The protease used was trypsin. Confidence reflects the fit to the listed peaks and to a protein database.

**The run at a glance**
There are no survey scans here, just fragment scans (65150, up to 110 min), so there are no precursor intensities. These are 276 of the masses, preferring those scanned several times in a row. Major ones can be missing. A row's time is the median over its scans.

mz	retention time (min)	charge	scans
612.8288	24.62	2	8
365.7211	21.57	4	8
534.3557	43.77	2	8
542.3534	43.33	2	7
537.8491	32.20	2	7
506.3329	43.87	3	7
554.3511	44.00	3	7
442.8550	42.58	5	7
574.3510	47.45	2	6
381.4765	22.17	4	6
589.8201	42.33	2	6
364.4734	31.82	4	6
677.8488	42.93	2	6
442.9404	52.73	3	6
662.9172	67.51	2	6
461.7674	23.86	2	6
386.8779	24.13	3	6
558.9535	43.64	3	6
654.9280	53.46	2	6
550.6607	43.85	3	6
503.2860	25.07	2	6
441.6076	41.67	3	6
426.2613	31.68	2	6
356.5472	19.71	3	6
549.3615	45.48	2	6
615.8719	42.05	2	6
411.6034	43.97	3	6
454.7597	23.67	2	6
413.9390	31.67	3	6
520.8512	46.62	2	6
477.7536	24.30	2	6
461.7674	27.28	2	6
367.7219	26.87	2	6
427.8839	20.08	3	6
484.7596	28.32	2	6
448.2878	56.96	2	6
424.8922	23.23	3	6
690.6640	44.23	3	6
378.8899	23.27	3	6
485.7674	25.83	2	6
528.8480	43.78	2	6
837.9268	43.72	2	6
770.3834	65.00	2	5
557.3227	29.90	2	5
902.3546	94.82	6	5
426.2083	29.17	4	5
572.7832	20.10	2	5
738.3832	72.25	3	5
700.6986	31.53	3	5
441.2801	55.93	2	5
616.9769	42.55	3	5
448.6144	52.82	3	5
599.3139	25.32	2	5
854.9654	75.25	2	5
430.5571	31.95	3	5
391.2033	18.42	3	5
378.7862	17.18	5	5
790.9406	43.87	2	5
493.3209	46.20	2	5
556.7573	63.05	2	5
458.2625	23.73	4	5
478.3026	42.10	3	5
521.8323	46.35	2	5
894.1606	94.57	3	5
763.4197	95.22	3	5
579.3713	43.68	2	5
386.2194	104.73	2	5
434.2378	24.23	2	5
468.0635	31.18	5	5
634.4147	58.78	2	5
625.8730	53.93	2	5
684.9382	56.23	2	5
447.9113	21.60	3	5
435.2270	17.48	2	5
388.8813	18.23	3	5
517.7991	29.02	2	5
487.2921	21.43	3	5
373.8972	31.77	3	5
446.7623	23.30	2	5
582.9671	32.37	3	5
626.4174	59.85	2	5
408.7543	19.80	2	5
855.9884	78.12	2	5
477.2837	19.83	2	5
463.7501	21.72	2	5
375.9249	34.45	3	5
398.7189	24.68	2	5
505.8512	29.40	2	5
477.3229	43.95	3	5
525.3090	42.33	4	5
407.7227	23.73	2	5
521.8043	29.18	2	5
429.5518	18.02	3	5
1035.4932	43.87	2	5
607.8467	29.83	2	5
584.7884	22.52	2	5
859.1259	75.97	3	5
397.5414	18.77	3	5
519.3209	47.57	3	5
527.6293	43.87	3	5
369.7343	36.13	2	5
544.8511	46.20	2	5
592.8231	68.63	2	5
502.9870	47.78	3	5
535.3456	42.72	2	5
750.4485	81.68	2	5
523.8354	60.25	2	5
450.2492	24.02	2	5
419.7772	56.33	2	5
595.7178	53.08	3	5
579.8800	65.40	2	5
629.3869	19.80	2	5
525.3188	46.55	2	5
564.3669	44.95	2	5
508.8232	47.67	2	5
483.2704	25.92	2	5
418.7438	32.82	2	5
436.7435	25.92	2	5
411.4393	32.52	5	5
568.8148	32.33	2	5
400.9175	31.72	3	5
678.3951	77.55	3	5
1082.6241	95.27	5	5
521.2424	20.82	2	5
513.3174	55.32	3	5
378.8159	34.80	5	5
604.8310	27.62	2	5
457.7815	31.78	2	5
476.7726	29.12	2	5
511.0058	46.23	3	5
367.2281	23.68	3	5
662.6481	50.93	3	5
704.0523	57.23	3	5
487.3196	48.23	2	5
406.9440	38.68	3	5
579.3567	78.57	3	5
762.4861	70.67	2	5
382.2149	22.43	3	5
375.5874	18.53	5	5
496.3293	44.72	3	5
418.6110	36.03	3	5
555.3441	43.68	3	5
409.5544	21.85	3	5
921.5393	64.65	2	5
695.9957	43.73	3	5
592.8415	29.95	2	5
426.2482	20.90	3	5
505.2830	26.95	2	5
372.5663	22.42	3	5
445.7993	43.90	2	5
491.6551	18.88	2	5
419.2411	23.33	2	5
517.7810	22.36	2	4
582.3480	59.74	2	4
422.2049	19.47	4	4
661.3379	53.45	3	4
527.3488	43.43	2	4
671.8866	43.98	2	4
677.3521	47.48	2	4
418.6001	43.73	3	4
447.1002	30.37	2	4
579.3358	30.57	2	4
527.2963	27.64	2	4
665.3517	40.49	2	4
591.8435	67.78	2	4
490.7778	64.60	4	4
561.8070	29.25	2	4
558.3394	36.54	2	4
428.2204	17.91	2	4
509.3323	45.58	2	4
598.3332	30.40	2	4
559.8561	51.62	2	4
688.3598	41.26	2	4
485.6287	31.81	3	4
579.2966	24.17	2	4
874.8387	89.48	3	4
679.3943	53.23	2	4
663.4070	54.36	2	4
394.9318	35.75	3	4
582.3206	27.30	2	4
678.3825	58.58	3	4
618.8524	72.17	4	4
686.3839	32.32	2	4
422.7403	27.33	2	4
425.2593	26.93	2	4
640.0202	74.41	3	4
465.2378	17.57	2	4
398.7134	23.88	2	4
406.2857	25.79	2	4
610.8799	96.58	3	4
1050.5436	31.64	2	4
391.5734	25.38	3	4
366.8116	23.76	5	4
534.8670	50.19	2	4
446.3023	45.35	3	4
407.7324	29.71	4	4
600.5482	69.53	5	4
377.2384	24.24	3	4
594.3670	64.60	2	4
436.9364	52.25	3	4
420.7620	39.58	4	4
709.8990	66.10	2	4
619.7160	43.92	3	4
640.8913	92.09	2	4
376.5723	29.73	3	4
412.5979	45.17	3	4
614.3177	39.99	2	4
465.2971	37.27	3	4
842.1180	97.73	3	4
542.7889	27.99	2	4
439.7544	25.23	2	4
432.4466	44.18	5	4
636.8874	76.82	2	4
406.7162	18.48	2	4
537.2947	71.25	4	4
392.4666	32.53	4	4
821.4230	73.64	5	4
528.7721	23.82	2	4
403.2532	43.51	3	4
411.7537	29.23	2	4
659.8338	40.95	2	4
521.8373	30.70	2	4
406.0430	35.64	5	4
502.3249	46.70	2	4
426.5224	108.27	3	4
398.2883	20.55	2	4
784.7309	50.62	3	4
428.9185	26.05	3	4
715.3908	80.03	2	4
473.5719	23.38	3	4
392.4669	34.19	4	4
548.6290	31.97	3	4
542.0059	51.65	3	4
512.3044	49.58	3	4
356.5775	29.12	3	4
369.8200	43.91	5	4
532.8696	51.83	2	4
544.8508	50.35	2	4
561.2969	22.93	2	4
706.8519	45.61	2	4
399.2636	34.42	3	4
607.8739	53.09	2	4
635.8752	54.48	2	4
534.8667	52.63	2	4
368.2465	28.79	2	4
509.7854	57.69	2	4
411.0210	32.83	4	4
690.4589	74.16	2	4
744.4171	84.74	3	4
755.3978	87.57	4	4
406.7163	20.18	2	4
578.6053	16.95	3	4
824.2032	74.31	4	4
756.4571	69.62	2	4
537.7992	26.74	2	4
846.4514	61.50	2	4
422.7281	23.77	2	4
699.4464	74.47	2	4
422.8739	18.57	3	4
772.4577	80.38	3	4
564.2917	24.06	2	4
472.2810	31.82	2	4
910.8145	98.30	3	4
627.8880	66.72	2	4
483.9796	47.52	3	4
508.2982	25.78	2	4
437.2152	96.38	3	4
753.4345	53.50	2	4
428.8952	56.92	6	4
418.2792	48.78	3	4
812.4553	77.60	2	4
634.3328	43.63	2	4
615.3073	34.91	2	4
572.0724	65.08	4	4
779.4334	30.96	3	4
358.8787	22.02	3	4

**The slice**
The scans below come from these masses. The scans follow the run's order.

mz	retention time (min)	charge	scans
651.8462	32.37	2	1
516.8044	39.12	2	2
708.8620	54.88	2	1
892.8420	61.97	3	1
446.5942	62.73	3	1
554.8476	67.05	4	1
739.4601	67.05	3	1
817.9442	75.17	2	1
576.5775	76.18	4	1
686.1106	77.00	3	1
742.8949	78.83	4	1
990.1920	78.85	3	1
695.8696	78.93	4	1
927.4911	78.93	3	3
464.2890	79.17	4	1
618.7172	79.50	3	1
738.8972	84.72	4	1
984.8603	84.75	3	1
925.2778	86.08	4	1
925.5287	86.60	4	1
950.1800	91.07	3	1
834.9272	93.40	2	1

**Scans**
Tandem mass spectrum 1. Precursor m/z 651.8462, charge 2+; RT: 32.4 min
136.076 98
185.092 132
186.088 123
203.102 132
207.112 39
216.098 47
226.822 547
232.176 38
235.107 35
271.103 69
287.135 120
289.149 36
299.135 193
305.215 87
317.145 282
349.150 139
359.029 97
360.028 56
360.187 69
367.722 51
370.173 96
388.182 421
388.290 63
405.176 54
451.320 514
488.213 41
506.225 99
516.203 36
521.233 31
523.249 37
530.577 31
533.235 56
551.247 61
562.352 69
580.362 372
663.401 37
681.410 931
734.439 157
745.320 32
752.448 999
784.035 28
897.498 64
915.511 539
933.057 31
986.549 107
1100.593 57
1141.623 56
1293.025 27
Assignments: 752.448 y(4), 681.410 y(3), 915.511 y(5), 451.320 y(1), 388.182 b(4), 580.362 y(2), 317.145 b(3), 299.135 b(3)-18, 734.439 y(4)-18, 349.150 int. NAY, 185.092 b(2)-18, 203.102 b(2), 186.088 int. NA, 287.135 int. TNA, 986.549 y(6), 136.076 immonium Y, 370.173 b(4)-18, 305.215 whole tag, 562.352 y(2)-18, 360.187 a(4), 897.498 y(5)-18, 551.247 b(5), 1100.593 y(7), 533.235 b(5)-18, 367.722 y(4)-18(2+), 216.098 int. TN, 207.112 int. AY-28, 523.249 a(5), 663.401 y(3)-18, 289.149 a(3), 235.107 int. AY
Assignment: TTNAYATEK[+304.2071], very strong

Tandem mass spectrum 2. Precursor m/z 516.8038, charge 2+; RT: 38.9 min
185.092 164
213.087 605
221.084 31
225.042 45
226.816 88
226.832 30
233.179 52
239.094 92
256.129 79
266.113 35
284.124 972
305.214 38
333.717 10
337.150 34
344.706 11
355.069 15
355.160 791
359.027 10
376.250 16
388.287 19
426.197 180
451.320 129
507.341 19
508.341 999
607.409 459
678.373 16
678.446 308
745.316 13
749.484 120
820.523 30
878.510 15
Assignments: 284.124 b(3), 355.160 b(4), 213.087 b(2), 678.446 y(3), 185.092 a(2), 451.320 y(1), 749.484 y(4), 256.129 a(3), 305.214 whole tag, 266.113 b(3)-18, 337.150 b(4)-18, 820.523 y(5)
Assignment: DPAAVQK[+304.2071], strong

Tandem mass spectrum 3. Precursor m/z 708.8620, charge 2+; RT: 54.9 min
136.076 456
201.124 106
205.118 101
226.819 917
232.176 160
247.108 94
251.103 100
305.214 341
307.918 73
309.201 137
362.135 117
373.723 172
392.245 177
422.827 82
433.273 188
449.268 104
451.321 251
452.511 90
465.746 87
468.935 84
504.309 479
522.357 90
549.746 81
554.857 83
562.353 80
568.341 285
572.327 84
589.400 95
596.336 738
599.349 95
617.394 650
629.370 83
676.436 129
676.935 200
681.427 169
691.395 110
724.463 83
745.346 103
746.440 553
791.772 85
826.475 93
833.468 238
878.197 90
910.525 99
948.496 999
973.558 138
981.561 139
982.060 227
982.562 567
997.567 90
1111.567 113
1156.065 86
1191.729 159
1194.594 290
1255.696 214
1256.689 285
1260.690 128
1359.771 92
Assignments: 948.496 b(6), 617.394 b(3), 746.440 b(4), 504.309 b(2), 136.076 immonium Y, 305.214 whole tag, 1194.594 b(8)-18, 833.468 b(5), 433.273 b(1), 1111.567 b(7), 205.118 y(2), 589.400 a(3)
Assignment: [+304.2071]-QALESDYTVS, very strong

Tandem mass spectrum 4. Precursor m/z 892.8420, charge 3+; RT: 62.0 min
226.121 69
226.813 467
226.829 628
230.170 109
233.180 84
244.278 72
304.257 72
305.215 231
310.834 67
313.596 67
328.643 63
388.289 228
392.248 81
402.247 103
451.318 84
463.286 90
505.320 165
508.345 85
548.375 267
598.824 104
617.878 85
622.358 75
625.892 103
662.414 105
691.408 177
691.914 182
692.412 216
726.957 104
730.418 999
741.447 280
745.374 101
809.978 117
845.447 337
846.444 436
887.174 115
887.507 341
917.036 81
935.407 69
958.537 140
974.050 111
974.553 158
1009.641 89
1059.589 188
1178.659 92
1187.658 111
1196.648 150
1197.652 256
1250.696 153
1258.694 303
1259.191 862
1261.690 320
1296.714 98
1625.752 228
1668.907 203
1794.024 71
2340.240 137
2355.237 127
Assignments: 730.418 y(8), 887.507 precursor-17(3+) isotope, 845.447 y(9), 305.215 whole tag, 692.412 b(8)(2+) 2nd isotope, 1059.589 y(11), 691.914 b(8)(2+) isotope, 691.408 b(8)(2+), 505.320 b(5)(2+), 974.553 b(13)(2+) isotope, 1196.648 y(12), 958.537 y(10), 887.174 precursor-17(3+), 974.050 b(13)(2+), 598.824 y(12)(2+), 402.247 y(4), 463.286 b(2), 1009.641 b(5), 617.878 b(7)(2+), 392.248 b(1)
Assignment: [+304.2071]-SAGGK[+304.2071]PQFVHTLN[+0.9840]GSALAVGR, very strong

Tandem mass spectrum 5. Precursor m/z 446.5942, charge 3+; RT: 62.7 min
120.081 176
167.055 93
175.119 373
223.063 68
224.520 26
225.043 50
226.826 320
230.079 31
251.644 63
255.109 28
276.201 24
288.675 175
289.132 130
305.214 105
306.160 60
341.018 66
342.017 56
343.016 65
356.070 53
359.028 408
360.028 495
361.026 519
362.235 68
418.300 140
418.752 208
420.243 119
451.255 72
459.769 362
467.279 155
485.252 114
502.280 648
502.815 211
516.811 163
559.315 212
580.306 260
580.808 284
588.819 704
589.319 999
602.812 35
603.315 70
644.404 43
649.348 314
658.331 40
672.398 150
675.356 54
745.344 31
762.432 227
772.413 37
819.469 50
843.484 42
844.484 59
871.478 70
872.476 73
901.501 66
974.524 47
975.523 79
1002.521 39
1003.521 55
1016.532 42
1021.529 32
Assignments: 502.280 y(4), 175.119 y(1), 459.769 y(7)(2+), 649.348 y(5), 762.432 y(6), 559.315 b(2)-17, 418.752 b(4)(2+), 120.081 immonium F, 288.675 b(2)(2+), 516.811 b(6)(2+), 467.279 b(5)(2+), 672.398 b(3)-17, 289.132 y(2)-17, 420.243 b(1), 485.252 y(4)-17, 305.214 whole tag, 451.255 y(7)-17(2+), 901.501 y(7)-17, 251.644 y(4)(2+), 306.160 y(2), 819.469 b(4)-17
Assignment: [+304.2071]-DRLFPVMR, very strong

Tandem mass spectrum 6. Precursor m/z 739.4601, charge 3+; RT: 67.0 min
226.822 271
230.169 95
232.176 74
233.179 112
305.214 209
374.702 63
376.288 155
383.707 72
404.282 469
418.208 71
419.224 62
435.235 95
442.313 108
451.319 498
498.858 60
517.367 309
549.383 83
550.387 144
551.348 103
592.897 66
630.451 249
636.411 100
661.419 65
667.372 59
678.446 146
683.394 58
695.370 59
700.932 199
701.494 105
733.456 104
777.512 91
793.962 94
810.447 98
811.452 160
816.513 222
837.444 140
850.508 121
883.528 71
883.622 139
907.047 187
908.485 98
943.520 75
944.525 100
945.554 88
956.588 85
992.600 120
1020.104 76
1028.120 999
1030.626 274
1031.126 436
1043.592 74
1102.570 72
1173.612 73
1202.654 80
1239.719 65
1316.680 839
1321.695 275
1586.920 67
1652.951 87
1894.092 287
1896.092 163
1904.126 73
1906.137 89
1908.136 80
Assignments: 451.319 y(1), 404.282 b(1), 517.367 b(2), 630.451 b(3), 816.513 b(5), 305.214 whole tag, 700.932 y(7)(2+), 907.047 y(11)(2+), 376.288 a(1), 883.622 y(2), 850.508 y(10)(2+), 442.313 y(2)(2+), 701.494 b(4), 733.456 precursor-18(3+), 636.411 y(6)(2+), 793.962 y(9)(2+), 945.554 b(6), 549.383 y(4)(2+), 1202.654 b(9)-18, 883.528 b(11)(2+), 1586.920 y(9), 592.897 y(5)(2+), 498.858 y(3)(2+)
Assignment: [+304.2071]-VLLADESSTIK[+304.2071]K[+304.2071], very strong
Probably co-isolated: [+304.2071]-AQYLYVPYR (2+), giving 435.235 y(3), 667.372 b(3), 810.447 y(6), 943.520 b(5)

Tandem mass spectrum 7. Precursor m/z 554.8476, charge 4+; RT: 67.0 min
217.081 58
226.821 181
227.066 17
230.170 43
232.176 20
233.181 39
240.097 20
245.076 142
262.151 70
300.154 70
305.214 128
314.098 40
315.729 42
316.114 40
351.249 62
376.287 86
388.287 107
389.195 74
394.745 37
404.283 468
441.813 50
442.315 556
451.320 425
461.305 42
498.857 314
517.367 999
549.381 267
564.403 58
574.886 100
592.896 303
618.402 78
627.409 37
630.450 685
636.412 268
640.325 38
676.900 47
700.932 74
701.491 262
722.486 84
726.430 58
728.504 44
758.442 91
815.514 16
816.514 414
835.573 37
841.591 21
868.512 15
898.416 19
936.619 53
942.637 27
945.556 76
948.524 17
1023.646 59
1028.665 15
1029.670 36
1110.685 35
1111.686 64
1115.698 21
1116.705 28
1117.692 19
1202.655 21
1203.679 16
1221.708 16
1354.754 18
Same neutral mass as scan 6, at another charge and at about the same time. Shared peaks include that scan's b(6), y(1), y(2)(2+), y(3)(2+), y(4)(2+), y(5)(2+), y(6)(2+) and y(7)(2+).
Assignments: 517.367 b(2), 630.450 b(3), 442.315 y(2)(2+), 404.283 b(1), 451.320 y(1), 816.514 b(5), 498.857 y(3)(2+), 592.896 y(5)(2+), 636.412 y(6)(2+), 549.381 y(4)(2+), 701.491 b(4), 245.076 int. DE, 305.214 whole tag, 758.442 y(8)(2+), 376.287 a(1), 945.556 b(6), 700.932 y(7)(2+), 300.154 int. LAD, 217.081 int. ES, 316.114 int. ADE, 627.409 y(6)-18(2+), 1202.655 b(9)-18, 227.066 int. DE-18
Assignment: [+304.2071]-VLLADESSTIK[+304.2071]K[+304.2071], very strong

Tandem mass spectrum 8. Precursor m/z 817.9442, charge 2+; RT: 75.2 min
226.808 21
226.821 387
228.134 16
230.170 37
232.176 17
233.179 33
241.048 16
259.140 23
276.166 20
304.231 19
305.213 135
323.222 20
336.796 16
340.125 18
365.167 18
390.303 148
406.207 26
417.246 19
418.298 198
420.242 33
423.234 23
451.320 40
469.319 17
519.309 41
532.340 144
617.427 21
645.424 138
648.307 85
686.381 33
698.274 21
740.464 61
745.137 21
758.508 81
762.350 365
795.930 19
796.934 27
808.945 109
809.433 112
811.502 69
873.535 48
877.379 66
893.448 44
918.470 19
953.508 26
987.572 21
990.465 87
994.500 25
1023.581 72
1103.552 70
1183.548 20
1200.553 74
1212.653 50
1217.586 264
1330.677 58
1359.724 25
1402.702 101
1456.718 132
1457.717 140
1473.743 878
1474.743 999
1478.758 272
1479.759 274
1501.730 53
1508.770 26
Assignments: 762.350 y(6), 1217.586 y(10), 418.298 b(1), 390.303 a(1), 532.340 b(2), 645.424 b(3), 305.213 whole tag, 809.433 precursor-17(2+), 808.945 precursor-18(2+), 990.465 y(8), 648.307 y(5)-17, 758.508 b(4), 1200.553 y(10)-17, 1103.552 y(9), 877.379 y(7), 1212.653 b(8), 873.535 b(5), 406.207 y(3)-17, 1359.724 b(9), 423.234 y(3), 259.140 y(2)-17, 617.427 a(3), 276.166 y(2), 340.125 int. D[-18.0106]NQ
Assignment: [+304.2071]-INLLDD[-18.0106]NQFTR, strong

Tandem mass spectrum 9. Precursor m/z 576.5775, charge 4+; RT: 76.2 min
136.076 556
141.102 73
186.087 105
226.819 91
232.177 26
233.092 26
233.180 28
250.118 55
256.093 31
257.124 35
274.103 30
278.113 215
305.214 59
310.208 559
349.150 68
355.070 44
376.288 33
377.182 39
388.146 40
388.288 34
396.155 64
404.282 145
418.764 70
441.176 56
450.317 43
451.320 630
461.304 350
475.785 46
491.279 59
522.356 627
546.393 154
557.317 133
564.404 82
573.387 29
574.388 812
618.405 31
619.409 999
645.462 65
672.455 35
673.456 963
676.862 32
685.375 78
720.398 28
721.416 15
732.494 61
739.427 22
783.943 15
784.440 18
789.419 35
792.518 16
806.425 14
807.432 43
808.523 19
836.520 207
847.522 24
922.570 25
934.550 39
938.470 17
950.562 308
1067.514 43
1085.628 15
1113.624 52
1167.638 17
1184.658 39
Assignments: 619.409 y(3), 673.456 b(4), 574.388 b(3), 451.320 y(1), 522.356 y(2), 310.208 y(3)(2+), 136.076 immonium Y, 461.304 b(2), 950.562 b(6), 278.113 int. YN, 836.520 b(5), 546.393 a(3), 404.282 b(1), 186.087 int. AN, 349.150 int. NYA, 645.462 a(4), 732.494 y(4), 305.214 whole tag, 441.176 int. YNY, 250.118 int. YN-28, 1113.624 b(7), 388.146 int. NASD, 1184.658 b(8), 934.550 y(6), 377.182 int. VYN, 257.124 int. ANA, 376.288 a(1), 256.093 int. ASD-18, 274.103 int. ASD, 922.570 a(6), 847.522 y(5), 808.523 a(5), 1167.638 b(8)-17, 1085.628 a(7)
Assignment: [+304.2071]-VGIVYNYANASDLPAK[+304.2071], very strong
Probably co-isolated: [+304.2071]-WTQSMEVLK[+304.2071] (3+), giving 564.404 y(2), 720.398 b(3), 792.518 y(4), 807.432 b(4), 938.470 b(5), 1067.514 b(6)

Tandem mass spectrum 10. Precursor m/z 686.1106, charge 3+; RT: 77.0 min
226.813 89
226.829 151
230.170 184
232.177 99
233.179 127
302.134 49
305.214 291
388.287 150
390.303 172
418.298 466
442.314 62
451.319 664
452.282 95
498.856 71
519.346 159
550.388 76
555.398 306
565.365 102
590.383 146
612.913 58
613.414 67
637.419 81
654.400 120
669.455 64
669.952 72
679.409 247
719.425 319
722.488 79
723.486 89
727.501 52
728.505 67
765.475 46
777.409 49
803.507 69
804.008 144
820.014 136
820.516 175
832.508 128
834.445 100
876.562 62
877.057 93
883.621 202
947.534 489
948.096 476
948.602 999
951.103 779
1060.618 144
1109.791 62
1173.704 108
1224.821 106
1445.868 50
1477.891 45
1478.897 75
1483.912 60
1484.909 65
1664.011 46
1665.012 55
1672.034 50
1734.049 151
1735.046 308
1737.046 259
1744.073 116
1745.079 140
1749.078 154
Assignments: 451.319 y(1), 947.534 b(6), 418.298 b(1), 719.425 b(4), 555.398 y(4)(2+), 305.214 whole tag, 883.621 y(2), 820.516 y(9)(2+) isotope, 390.303 a(1), 519.346 b(2), 590.383 b(3), 1060.618 b(7), 820.014 y(9)(2+), 832.508 b(5), 1173.704 b(8), 1224.821 y(5), 669.952 y(6)(2+) isotope, 498.856 y(3)(2+), 803.507 b(9)(2+), 613.414 y(5)(2+) isotope, 669.455 y(6)(2+), 442.314 y(2)(2+), 1109.791 y(4), 612.913 y(5)(2+), 302.134 int. TAE
Assignment: [+304.2071]-ITAEIDIIK[+304.2071]K[+304.2071], very strong

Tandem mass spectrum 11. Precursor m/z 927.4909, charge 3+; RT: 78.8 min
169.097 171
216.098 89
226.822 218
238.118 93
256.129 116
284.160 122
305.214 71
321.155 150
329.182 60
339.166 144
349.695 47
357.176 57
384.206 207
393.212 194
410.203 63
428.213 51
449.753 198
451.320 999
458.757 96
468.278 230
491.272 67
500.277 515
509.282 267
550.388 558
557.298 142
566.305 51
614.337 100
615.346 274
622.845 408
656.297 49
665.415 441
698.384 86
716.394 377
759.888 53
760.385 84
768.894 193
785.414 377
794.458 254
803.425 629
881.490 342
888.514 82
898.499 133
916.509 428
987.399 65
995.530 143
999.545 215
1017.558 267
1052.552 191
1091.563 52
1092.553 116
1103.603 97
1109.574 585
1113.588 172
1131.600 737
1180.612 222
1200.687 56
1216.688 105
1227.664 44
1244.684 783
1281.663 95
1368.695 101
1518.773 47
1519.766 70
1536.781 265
Assignments: 451.320 y(1), 1244.684 b(8), 1131.600 b(7), 803.425 b(4), 1109.574 y(8), 550.388 y(2), 665.415 y(3), 916.509 b(5), 785.414 b(4)-18, 716.394 b(3), 881.490 y(5), 615.346 b(2), 1017.558 b(6), 1536.781 y(13), 794.458 y(4), 468.278 b(1), 1180.612 y(9), 999.545 b(6)-18, 768.894 y(13)(2+), 1052.552 y(7), 1113.588 b(7)-18, 169.097 int. PA, 995.530 y(6), 898.499 b(5)-18, 1092.553 y(8)-17, 256.129 int. PAS, 1216.688 a(8), 1368.695 y(11), 1103.603 a(7), 1281.663 y(10), 238.118 int. PAS-18, 216.098 int. TN, 698.384 b(3)-18, 760.385 y(13)-17(2+), 888.514 a(5), 305.214 whole tag, 1519.766 y(13)-17, 329.182 int. LTN, 357.176 int. PAST, 759.888 y(13)-18(2+), 1091.563 y(8)-18, 428.213 int. PASTA, 1518.773 y(13)-18, 1227.664 b(8)-17
Assignment: [+304.2071]-YFTSLTNLPASTAGGNSEDVK[+304.2071], very strong

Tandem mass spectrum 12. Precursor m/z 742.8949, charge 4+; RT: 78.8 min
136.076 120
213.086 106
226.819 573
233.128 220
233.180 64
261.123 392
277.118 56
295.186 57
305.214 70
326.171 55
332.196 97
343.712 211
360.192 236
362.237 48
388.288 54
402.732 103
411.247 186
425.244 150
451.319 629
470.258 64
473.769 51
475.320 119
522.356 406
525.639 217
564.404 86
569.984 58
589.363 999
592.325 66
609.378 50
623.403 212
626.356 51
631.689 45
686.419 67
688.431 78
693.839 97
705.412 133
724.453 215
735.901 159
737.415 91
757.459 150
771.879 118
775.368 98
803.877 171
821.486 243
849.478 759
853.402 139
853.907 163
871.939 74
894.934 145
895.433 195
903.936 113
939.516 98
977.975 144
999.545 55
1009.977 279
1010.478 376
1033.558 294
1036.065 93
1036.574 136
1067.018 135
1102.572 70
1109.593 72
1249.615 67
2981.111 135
Assignments: 451.319 y(1), 522.356 y(2), 1010.478 b(15)(2+) isotope, 1009.977 b(15)(2+), 724.453 y(4), 623.403 y(3), 895.433 b(13)-18(2+) isotope, 803.877 b(11)(2+), 894.934 b(13)-18(2+), 705.412 b(4), 136.076 immonium Y, 903.936 b(13)(2+), 939.516 b(6), 775.368 b(10)(2+), 693.839 b(9)(2+), 305.214 whole tag, 1102.572 b(7), 1249.615 b(8), 592.325 b(3), 326.171 int. PDL
Assignment: [+304.2071]-TGELYAYM[+15.9949]HYGVTPDLLTTAK[+304.2071], very strong

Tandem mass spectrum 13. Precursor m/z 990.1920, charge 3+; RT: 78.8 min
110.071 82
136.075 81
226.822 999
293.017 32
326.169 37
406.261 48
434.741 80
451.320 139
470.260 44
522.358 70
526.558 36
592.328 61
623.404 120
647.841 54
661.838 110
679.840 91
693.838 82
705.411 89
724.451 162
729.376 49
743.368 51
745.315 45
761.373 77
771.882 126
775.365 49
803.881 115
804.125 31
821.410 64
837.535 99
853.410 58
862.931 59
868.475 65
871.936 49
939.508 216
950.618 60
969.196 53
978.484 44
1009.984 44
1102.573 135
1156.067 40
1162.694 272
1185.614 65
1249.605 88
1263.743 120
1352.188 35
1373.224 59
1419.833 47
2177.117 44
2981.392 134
The same neutral mass as scan 12, at another charge and at about the same time. The peaks in common include scan 12's b(9)(2+), b(10)(2+), b(11)(2+), b(15)(2+), y(1), y(2), y(3) and y(4).
Assignments: 1162.694 y(8), 939.508 b(6), 724.451 y(4), 451.320 y(1), 1102.573 b(7), 1263.743 y(9), 623.404 y(3), 803.881 b(11)(2+), 837.535 y(5), 705.411 b(4), 1249.605 b(8), 110.071 immonium H, 693.838 b(9)(2+), 136.075 immonium Y, 522.358 y(2), 1185.614 b(8)-64, 868.475 b(5), 592.328 b(3), 950.618 y(6), 853.410 b(12)(2+), 775.365 b(10)(2+), 406.261 b(1), 1419.833 y(11), 1009.984 b(15)(2+), 326.169 int. PDL
Assignment: [+304.2071]-TGELYAYM[+15.9949]HYGVTPDLLTTAK[+304.2071], very strong

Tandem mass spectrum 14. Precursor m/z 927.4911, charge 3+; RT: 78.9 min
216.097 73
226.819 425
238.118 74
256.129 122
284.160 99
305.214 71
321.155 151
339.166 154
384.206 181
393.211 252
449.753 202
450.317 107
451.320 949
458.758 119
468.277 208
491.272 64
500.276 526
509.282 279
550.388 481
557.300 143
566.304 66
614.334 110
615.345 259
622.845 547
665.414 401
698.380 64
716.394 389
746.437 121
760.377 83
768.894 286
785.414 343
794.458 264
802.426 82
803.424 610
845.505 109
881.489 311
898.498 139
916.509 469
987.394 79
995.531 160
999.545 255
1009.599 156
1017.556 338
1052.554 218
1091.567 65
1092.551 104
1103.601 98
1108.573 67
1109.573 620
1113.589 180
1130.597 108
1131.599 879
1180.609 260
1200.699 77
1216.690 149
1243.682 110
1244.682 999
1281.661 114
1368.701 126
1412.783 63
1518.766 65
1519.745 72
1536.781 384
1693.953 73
The same precursor as scan 11 and at about the same time. Recurring here: scan 11's y(6), y(7), y(8), y(9), y(10), y(11), y(13) and y(13)(2+).
Assignments: 1244.682 b(8), 451.320 y(1), 1131.599 b(7), 1109.573 y(8), 803.424 b(4), 550.388 y(2), 916.509 b(5), 665.414 y(3), 716.394 b(3), 1536.781 y(13), 785.414 b(4)-18, 1017.556 b(6), 881.489 y(5), 768.894 y(13)(2+), 794.458 y(4), 1180.609 y(9), 615.345 b(2), 999.545 b(6)-18, 1052.554 y(7), 468.277 b(1), 1113.589 b(7)-18, 995.531 y(6), 1216.690 a(8), 898.498 b(5)-18, 1368.701 y(11), 256.129 int. PAS, 1281.661 y(10), 1092.551 y(8)-17, 1103.601 a(7), 760.377 y(13)-17(2+), 238.118 int. PAS-18, 216.097 int. TN, 1519.745 y(13)-17, 305.214 whole tag, 1091.567 y(8)-18, 1518.766 y(13)-18, 698.380 b(3)-18, 1412.783 b(10)
Assignment: [+304.2071]-YFTSLTNLPASTAGGNSEDVK[+304.2071], very strong

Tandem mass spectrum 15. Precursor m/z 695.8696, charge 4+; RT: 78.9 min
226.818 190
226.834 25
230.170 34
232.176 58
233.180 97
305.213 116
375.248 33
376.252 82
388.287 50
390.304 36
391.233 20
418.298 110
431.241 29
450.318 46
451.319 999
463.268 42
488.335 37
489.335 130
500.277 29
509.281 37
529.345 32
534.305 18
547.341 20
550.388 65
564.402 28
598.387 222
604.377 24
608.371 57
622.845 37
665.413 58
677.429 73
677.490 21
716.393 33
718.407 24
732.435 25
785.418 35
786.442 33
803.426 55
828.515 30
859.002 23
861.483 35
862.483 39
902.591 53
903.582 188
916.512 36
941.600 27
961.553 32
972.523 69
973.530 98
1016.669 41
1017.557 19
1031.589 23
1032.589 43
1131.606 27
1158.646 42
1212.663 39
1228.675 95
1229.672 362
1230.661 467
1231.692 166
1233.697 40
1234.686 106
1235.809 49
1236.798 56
Same neutral mass as scan 11, at another charge and at about the same time. Recurring here: that scan's b(3), b(4), b(5), b(6), b(7), y(1), y(2) and y(3).
Assignments: 451.319 y(1), 305.213 whole tag, 550.388 y(2), 665.413 y(3), 803.426 b(4), 916.512 b(5), 785.418 b(4)-18, 716.393 b(3), 1131.606 b(7), 1017.557 b(6)
Assignment: [+304.2071]-YFTSLTNLPASTAGGNSEDVK[+304.2071], strong
Probably co-isolated: [+304.2071]-ALPELLK[+304.2071] (2+), giving 489.335 b(2), 564.402 y(2), 677.490 y(3), 828.515 b(5), 903.582 y(5), 941.600 b(6), 1016.669 y(6)

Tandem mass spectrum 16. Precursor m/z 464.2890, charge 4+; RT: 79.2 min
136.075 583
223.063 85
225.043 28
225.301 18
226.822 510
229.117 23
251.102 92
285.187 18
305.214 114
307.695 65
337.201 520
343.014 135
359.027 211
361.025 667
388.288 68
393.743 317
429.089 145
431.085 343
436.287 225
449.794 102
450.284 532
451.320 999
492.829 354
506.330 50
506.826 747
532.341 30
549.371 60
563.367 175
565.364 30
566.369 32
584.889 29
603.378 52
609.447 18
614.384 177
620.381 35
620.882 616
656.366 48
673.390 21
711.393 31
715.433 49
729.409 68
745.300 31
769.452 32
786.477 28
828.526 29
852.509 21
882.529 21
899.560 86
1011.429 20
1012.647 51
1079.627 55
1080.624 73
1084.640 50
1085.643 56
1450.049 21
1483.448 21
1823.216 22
Assignments: 451.320 y(1), 506.826 b(6)(2+), 620.882 b(8)(2+), 136.075 immonium Y, 450.284 b(5)(2+), 337.201 b(3)(2+), 393.743 b(4)(2+), 614.384 y(2), 563.367 b(7)(2+), 305.214 whole tag, 899.560 b(5), 729.409 y(3), 307.695 y(2)(2+), 1012.647 b(6), 656.366 b(3)-17, 769.452 b(4)-17, 711.393 y(3)-18, 786.477 b(4), 229.117 int. DL, 673.390 b(3), 882.529 b(5)-17
Assignment: [+304.2071]-RPDLILLDYK[+304.2071], very strong

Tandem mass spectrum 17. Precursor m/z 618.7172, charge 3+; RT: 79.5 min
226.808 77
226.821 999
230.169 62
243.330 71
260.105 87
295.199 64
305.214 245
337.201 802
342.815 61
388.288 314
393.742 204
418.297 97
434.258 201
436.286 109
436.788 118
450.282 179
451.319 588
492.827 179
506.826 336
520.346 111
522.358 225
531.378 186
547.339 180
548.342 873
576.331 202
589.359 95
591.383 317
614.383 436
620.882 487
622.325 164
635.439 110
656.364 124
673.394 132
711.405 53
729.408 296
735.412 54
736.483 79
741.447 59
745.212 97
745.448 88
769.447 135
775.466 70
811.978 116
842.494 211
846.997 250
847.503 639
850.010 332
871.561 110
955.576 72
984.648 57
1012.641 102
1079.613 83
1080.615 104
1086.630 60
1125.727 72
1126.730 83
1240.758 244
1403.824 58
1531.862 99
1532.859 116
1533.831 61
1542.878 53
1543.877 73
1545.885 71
The same neutral mass as scan 16, at another charge and at about the same time. Shared peaks include that scan's b(4)(2+), b(5)(2+), b(6), b(6)(2+), b(8)(2+), y(1), y(2) and y(3).
Assignments: 337.201 b(3)(2+), 451.319 y(1), 620.882 b(8)(2+), 614.383 y(2), 506.826 b(6)(2+), 729.408 y(3), 305.214 whole tag, 1240.758 b(8), 842.494 y(4), 393.742 b(4)(2+), 450.282 b(5)(2+), 769.447 b(4)-17, 673.394 b(3), 656.364 b(3)-17, 1012.641 b(6), 1126.730 b(7) isotope, 1125.727 b(7), 955.576 y(5), 1403.824 b(9), 984.648 a(6), 711.405 y(3)-18
Assignment: [+304.2071]-RPDLILLDYK[+304.2071], very strong

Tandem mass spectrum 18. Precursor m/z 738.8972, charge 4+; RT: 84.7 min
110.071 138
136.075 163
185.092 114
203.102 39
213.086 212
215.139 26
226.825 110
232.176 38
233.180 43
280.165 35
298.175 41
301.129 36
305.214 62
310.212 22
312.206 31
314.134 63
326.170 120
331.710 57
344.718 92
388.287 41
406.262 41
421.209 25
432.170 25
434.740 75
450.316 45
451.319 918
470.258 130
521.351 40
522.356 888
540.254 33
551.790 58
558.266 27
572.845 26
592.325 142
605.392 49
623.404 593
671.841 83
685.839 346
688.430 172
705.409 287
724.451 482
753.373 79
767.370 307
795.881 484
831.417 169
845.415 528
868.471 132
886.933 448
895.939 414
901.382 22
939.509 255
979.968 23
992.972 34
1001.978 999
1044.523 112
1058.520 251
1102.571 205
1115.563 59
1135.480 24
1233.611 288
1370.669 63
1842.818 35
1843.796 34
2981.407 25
Against scan 12, the neutral mass is about 15.99 Da lighter. The peaks in common include that scan's b(3), b(4), b(6), b(7), y(1), y(2), y(3) and y(4). Shifted by that mass, divided by the ion's charge: scan 12's b(8) to 1233.611, b(9)(2+) to 685.839, b(10)(2+) to 767.370, b(11)(2+) to 795.881, b(13)(2+) to 895.939.
Assignments: 1001.978 b(15)(2+), 451.319 y(1), 522.356 y(2), 623.404 y(3), 845.415 b(12)(2+), 795.881 b(11)(2+), 724.451 y(4), 886.933 b(13)-18(2+), 895.939 b(13)(2+), 685.839 b(9)(2+), 767.370 b(10)(2+), 1233.611 b(8), 705.409 b(4), 939.509 b(6), 1058.520 b(16)(2+), 213.086 int. PD, 1102.571 b(7), 136.075 immonium Y, 592.325 b(3), 110.071 immonium H, 868.471 b(5), 326.170 int. PDL, 185.092 int. PD-28, 314.134 int. TPD, 1370.669 b(9), 305.214 whole tag, 605.392 y(3)-18, 298.175 int. VTP, 406.262 b(1), 203.102 int. TT, 301.129 int. HY, 280.165 int. VTP-18, 992.972 b(15)-18(2+), 312.206 y(3)(2+), 215.139 int. LT, 572.845 y(8)-18(2+), 432.170 int. YMH, 421.209 int. YGVT
Assignment: [+304.2071]-TGELYAYMHYGVTPDLLTTAK[+304.2071], very strong

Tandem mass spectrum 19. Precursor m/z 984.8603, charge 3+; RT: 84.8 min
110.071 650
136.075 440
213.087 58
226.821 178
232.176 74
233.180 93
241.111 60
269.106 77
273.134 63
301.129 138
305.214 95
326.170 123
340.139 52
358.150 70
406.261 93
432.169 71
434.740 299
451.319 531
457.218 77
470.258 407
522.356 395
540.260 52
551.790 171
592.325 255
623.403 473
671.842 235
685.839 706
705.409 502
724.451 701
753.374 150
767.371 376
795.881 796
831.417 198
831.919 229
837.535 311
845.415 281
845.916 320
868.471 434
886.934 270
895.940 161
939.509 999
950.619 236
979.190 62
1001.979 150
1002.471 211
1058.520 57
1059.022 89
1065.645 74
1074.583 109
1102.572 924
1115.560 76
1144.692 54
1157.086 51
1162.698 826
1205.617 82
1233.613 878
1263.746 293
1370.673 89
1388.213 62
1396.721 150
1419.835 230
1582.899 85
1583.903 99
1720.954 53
The same neutral mass as scan 18, at another charge and at about the same time. The peaks in common include that scan's b(12)(2+), b(13)(2+), b(15)(2+), b(16)(2+), y(1), y(2), y(3) and y(4).
Assignments: 939.509 b(6), 1102.572 b(7), 1233.613 b(8), 1162.698 y(8), 795.881 b(11)(2+), 685.839 b(9)(2+), 724.451 y(4), 110.071 immonium H, 451.319 y(1), 705.409 b(4), 623.403 y(3), 136.075 immonium Y, 868.471 b(5), 522.356 y(2), 767.371 b(10)(2+), 845.916 b(12)(2+) isotope, 837.535 y(5), 1263.746 y(9), 845.415 b(12)(2+), 886.934 b(13)-18(2+), 592.325 b(3), 950.619 y(6), 1419.835 y(11), 895.940 b(13)(2+), 1001.979 b(15)(2+), 301.129 int. HY, 326.170 int. PDL, 1074.583 a(7), 1583.903 y(12) isotope, 305.214 whole tag, 406.261 b(1), 1059.022 b(16)(2+) isotope, 1370.673 b(9), 1582.899 y(12), 1205.617 a(8), 457.218 int. HYGV, 269.106 int. MH, 1065.645 y(7), 432.169 int. YMH, 358.150 int. HYG, 273.134 int. HY-28, 979.190 precursor-17(3+), 241.111 int. MH-28, 213.087 int. PD, 1058.520 b(16)(2+), 1144.692 y(8)-18
Assignment: [+304.2071]-TGELYAYMHYGVTPDLLTTAK[+304.2071], very strong

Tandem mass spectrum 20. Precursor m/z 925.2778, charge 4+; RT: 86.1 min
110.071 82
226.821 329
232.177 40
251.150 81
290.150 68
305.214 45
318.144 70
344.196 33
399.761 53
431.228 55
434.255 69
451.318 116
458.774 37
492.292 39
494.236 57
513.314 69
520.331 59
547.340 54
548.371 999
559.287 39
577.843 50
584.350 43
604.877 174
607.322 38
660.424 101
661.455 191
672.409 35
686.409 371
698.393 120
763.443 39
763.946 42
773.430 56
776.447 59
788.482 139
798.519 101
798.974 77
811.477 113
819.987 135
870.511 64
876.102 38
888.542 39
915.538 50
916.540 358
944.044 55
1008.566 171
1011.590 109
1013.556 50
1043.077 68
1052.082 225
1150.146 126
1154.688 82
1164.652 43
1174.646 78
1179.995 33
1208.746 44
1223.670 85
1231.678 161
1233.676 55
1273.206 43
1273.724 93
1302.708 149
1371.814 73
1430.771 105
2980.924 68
Assignments: 548.371 y(2), 686.409 b(6)(2+), 1052.082 b(13)(2+), 661.455 y(3), 604.877 b(5)(2+), 1008.566 b(12)(2+), 819.987 b(9)(2+), 1150.146 b(15)(2+), 451.318 y(1), 811.477 b(9)-17(2+), 798.519 y(4), 1223.670 b(16)(2+), 110.071 immonium H, 251.150 int. IH, 1371.814 b(6), 318.144 int. YPG, 434.255 b(1), 1043.077 b(13)-18(2+), 870.511 b(10)(2+), 776.447 b(4), 520.331 y(7)(2+), 431.228 int. YPGL, 944.044 b(11)(2+), 399.761 y(4)(2+), 305.214 whole tag, 1208.746 b(5), 1273.206 b(17)(2+), 763.946 b(8)(2+) isotope, 763.443 b(8)(2+), 344.196 int. PVF
Assignment: [+304.2071]-EQTIK[+304.2071]YPGLTFESPVFVNGAIHLPK[+304.2071], strong
Probably co-isolated: [+304.2071]-ELLQQPGYIQAGYSLLNAPVAAR (3+), giving 513.314 y(5), 547.340 b(2), 584.350 y(6), 660.424 b(3), 698.393 y(7), 788.482 b(4), 916.540 b(5), 1011.590 y(10), 1231.678 y(12), 1233.676 b(8), 1302.708 y(13), 1430.771 y(14)

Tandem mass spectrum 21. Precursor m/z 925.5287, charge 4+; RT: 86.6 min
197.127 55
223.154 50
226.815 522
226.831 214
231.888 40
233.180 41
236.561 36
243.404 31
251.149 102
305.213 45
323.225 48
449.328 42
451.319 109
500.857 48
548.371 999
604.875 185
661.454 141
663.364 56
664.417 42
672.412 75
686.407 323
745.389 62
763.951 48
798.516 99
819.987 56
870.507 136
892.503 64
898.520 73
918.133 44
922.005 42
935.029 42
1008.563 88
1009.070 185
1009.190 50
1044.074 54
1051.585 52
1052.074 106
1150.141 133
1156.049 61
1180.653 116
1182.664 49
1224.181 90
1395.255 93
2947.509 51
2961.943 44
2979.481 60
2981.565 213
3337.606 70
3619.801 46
Relative to scan 20, the neutral mass is about 1.00 Da heavier. Shared peaks include that scan's b(10)(2+), b(12)(2+), b(13)(2+), b(15)(2+), y(1), y(2), y(3) and y(4).
Assignments: 548.371 y(2), 686.407 b(6)(2+), 604.875 b(5)(2+), 1009.070 b(12)(2+) isotope, 661.454 y(3), 870.507 b(10)(2+), 1150.141 b(15)(2+), 451.319 y(1), 1052.074 b(13)(2+), 251.149 int. IH, 798.516 y(4), 1008.563 b(12)(2+), 819.987 b(9)(2+), 663.364 b(3), 197.127 int. PV, 223.154 int. IH-28, 305.213 whole tag, 935.029 b(11)-18(2+)
Assignment: [+304.2071]-EQTIK[+304.2071]YPGLTFESPVFVN[+0.9840]GAIHLPK[+304.2071], strong

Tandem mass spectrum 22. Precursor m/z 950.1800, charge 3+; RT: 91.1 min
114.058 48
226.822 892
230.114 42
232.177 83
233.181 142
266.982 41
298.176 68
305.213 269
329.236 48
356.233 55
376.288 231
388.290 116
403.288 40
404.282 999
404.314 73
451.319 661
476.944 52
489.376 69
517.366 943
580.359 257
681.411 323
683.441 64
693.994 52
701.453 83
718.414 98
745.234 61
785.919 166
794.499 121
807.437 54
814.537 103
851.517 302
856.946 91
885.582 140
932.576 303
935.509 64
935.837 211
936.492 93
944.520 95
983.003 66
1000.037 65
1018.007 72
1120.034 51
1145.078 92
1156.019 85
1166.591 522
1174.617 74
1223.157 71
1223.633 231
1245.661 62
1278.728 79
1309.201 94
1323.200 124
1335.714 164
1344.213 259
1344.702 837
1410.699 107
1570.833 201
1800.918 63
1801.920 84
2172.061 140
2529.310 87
Assignments: none
Assignment: unassigned

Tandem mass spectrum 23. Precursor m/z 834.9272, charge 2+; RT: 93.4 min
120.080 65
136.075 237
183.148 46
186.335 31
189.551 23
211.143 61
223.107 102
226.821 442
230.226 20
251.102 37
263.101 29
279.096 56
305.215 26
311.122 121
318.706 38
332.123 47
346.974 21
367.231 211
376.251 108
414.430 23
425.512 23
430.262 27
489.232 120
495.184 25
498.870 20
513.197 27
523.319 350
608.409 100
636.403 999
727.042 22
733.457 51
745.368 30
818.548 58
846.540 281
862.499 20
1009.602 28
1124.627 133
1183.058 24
Assignments: 636.403 b(3), 523.319 b(2), 846.540 b(5), 136.075 immonium Y, 1124.627 b(7), 311.122 y(2), 489.232 int. PIYD, 376.251 b(1), 223.107 int. SY-28, 608.409 a(3), 120.080 immonium F, 211.143 int. LP, 818.548 a(5), 279.096 int. YD, 733.457 b(4), 183.148 int. LP-28, 251.102 int. SY, 263.101 int. DF, 1009.602 b(6), 513.197 int. YDFS, 305.215 whole tag
Assignment: [+304.2071]-AFLPIYDFSYE, very strong

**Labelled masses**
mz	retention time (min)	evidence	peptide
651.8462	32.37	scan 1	TTNAYATEK[+304.2071]
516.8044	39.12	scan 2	DPAAVQK[+304.2071]
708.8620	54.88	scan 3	[+304.2071]-QALESDYTVS
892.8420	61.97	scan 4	[+304.2071]-SAGGK[+304.2071]PQFVHTLN[+0.9840]GSALAVGR
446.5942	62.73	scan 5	[+304.2071]-DRLFPVMR
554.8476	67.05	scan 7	[+304.2071]-VLLADESSTIK[+304.2071]K[+304.2071]
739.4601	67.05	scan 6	[+304.2071]-VLLADESSTIK[+304.2071]K[+304.2071]
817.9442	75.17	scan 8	[+304.2071]-INLLDD[-18.0106]NQFTR
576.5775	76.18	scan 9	[+304.2071]-VGIVYNYANASDLPAK[+304.2071]
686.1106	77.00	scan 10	[+304.2071]-ITAEIDIIK[+304.2071]K[+304.2071]
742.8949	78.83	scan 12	[+304.2071]-TGELYAYM[+15.9949]HYGVTPDLLTTAK[+304.2071]
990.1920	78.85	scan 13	[+304.2071]-TGELYAYM[+15.9949]HYGVTPDLLTTAK[+304.2071]
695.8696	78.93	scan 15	[+304.2071]-YFTSLTNLPASTAGGNSEDVK[+304.2071]
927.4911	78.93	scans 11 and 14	[+304.2071]-YFTSLTNLPASTAGGNSEDVK[+304.2071]
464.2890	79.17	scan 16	[+304.2071]-RPDLILLDYK[+304.2071]
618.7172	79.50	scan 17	[+304.2071]-RPDLILLDYK[+304.2071]
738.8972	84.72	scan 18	[+304.2071]-TGELYAYMHYGVTPDLLTTAK[+304.2071]
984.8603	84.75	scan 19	[+304.2071]-TGELYAYMHYGVTPDLLTTAK[+304.2071]
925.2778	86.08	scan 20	[+304.2071]-EQTIK[+304.2071]YPGLTFESPVFVNGAIHLPK[+304.2071]
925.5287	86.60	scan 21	[+304.2071]-EQTIK[+304.2071]YPGLTFESPVFVN[+0.9840]GAIHLPK[+304.2071]
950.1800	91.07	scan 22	unlabelled
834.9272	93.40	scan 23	[+304.2071]-AFLPIYDFSYE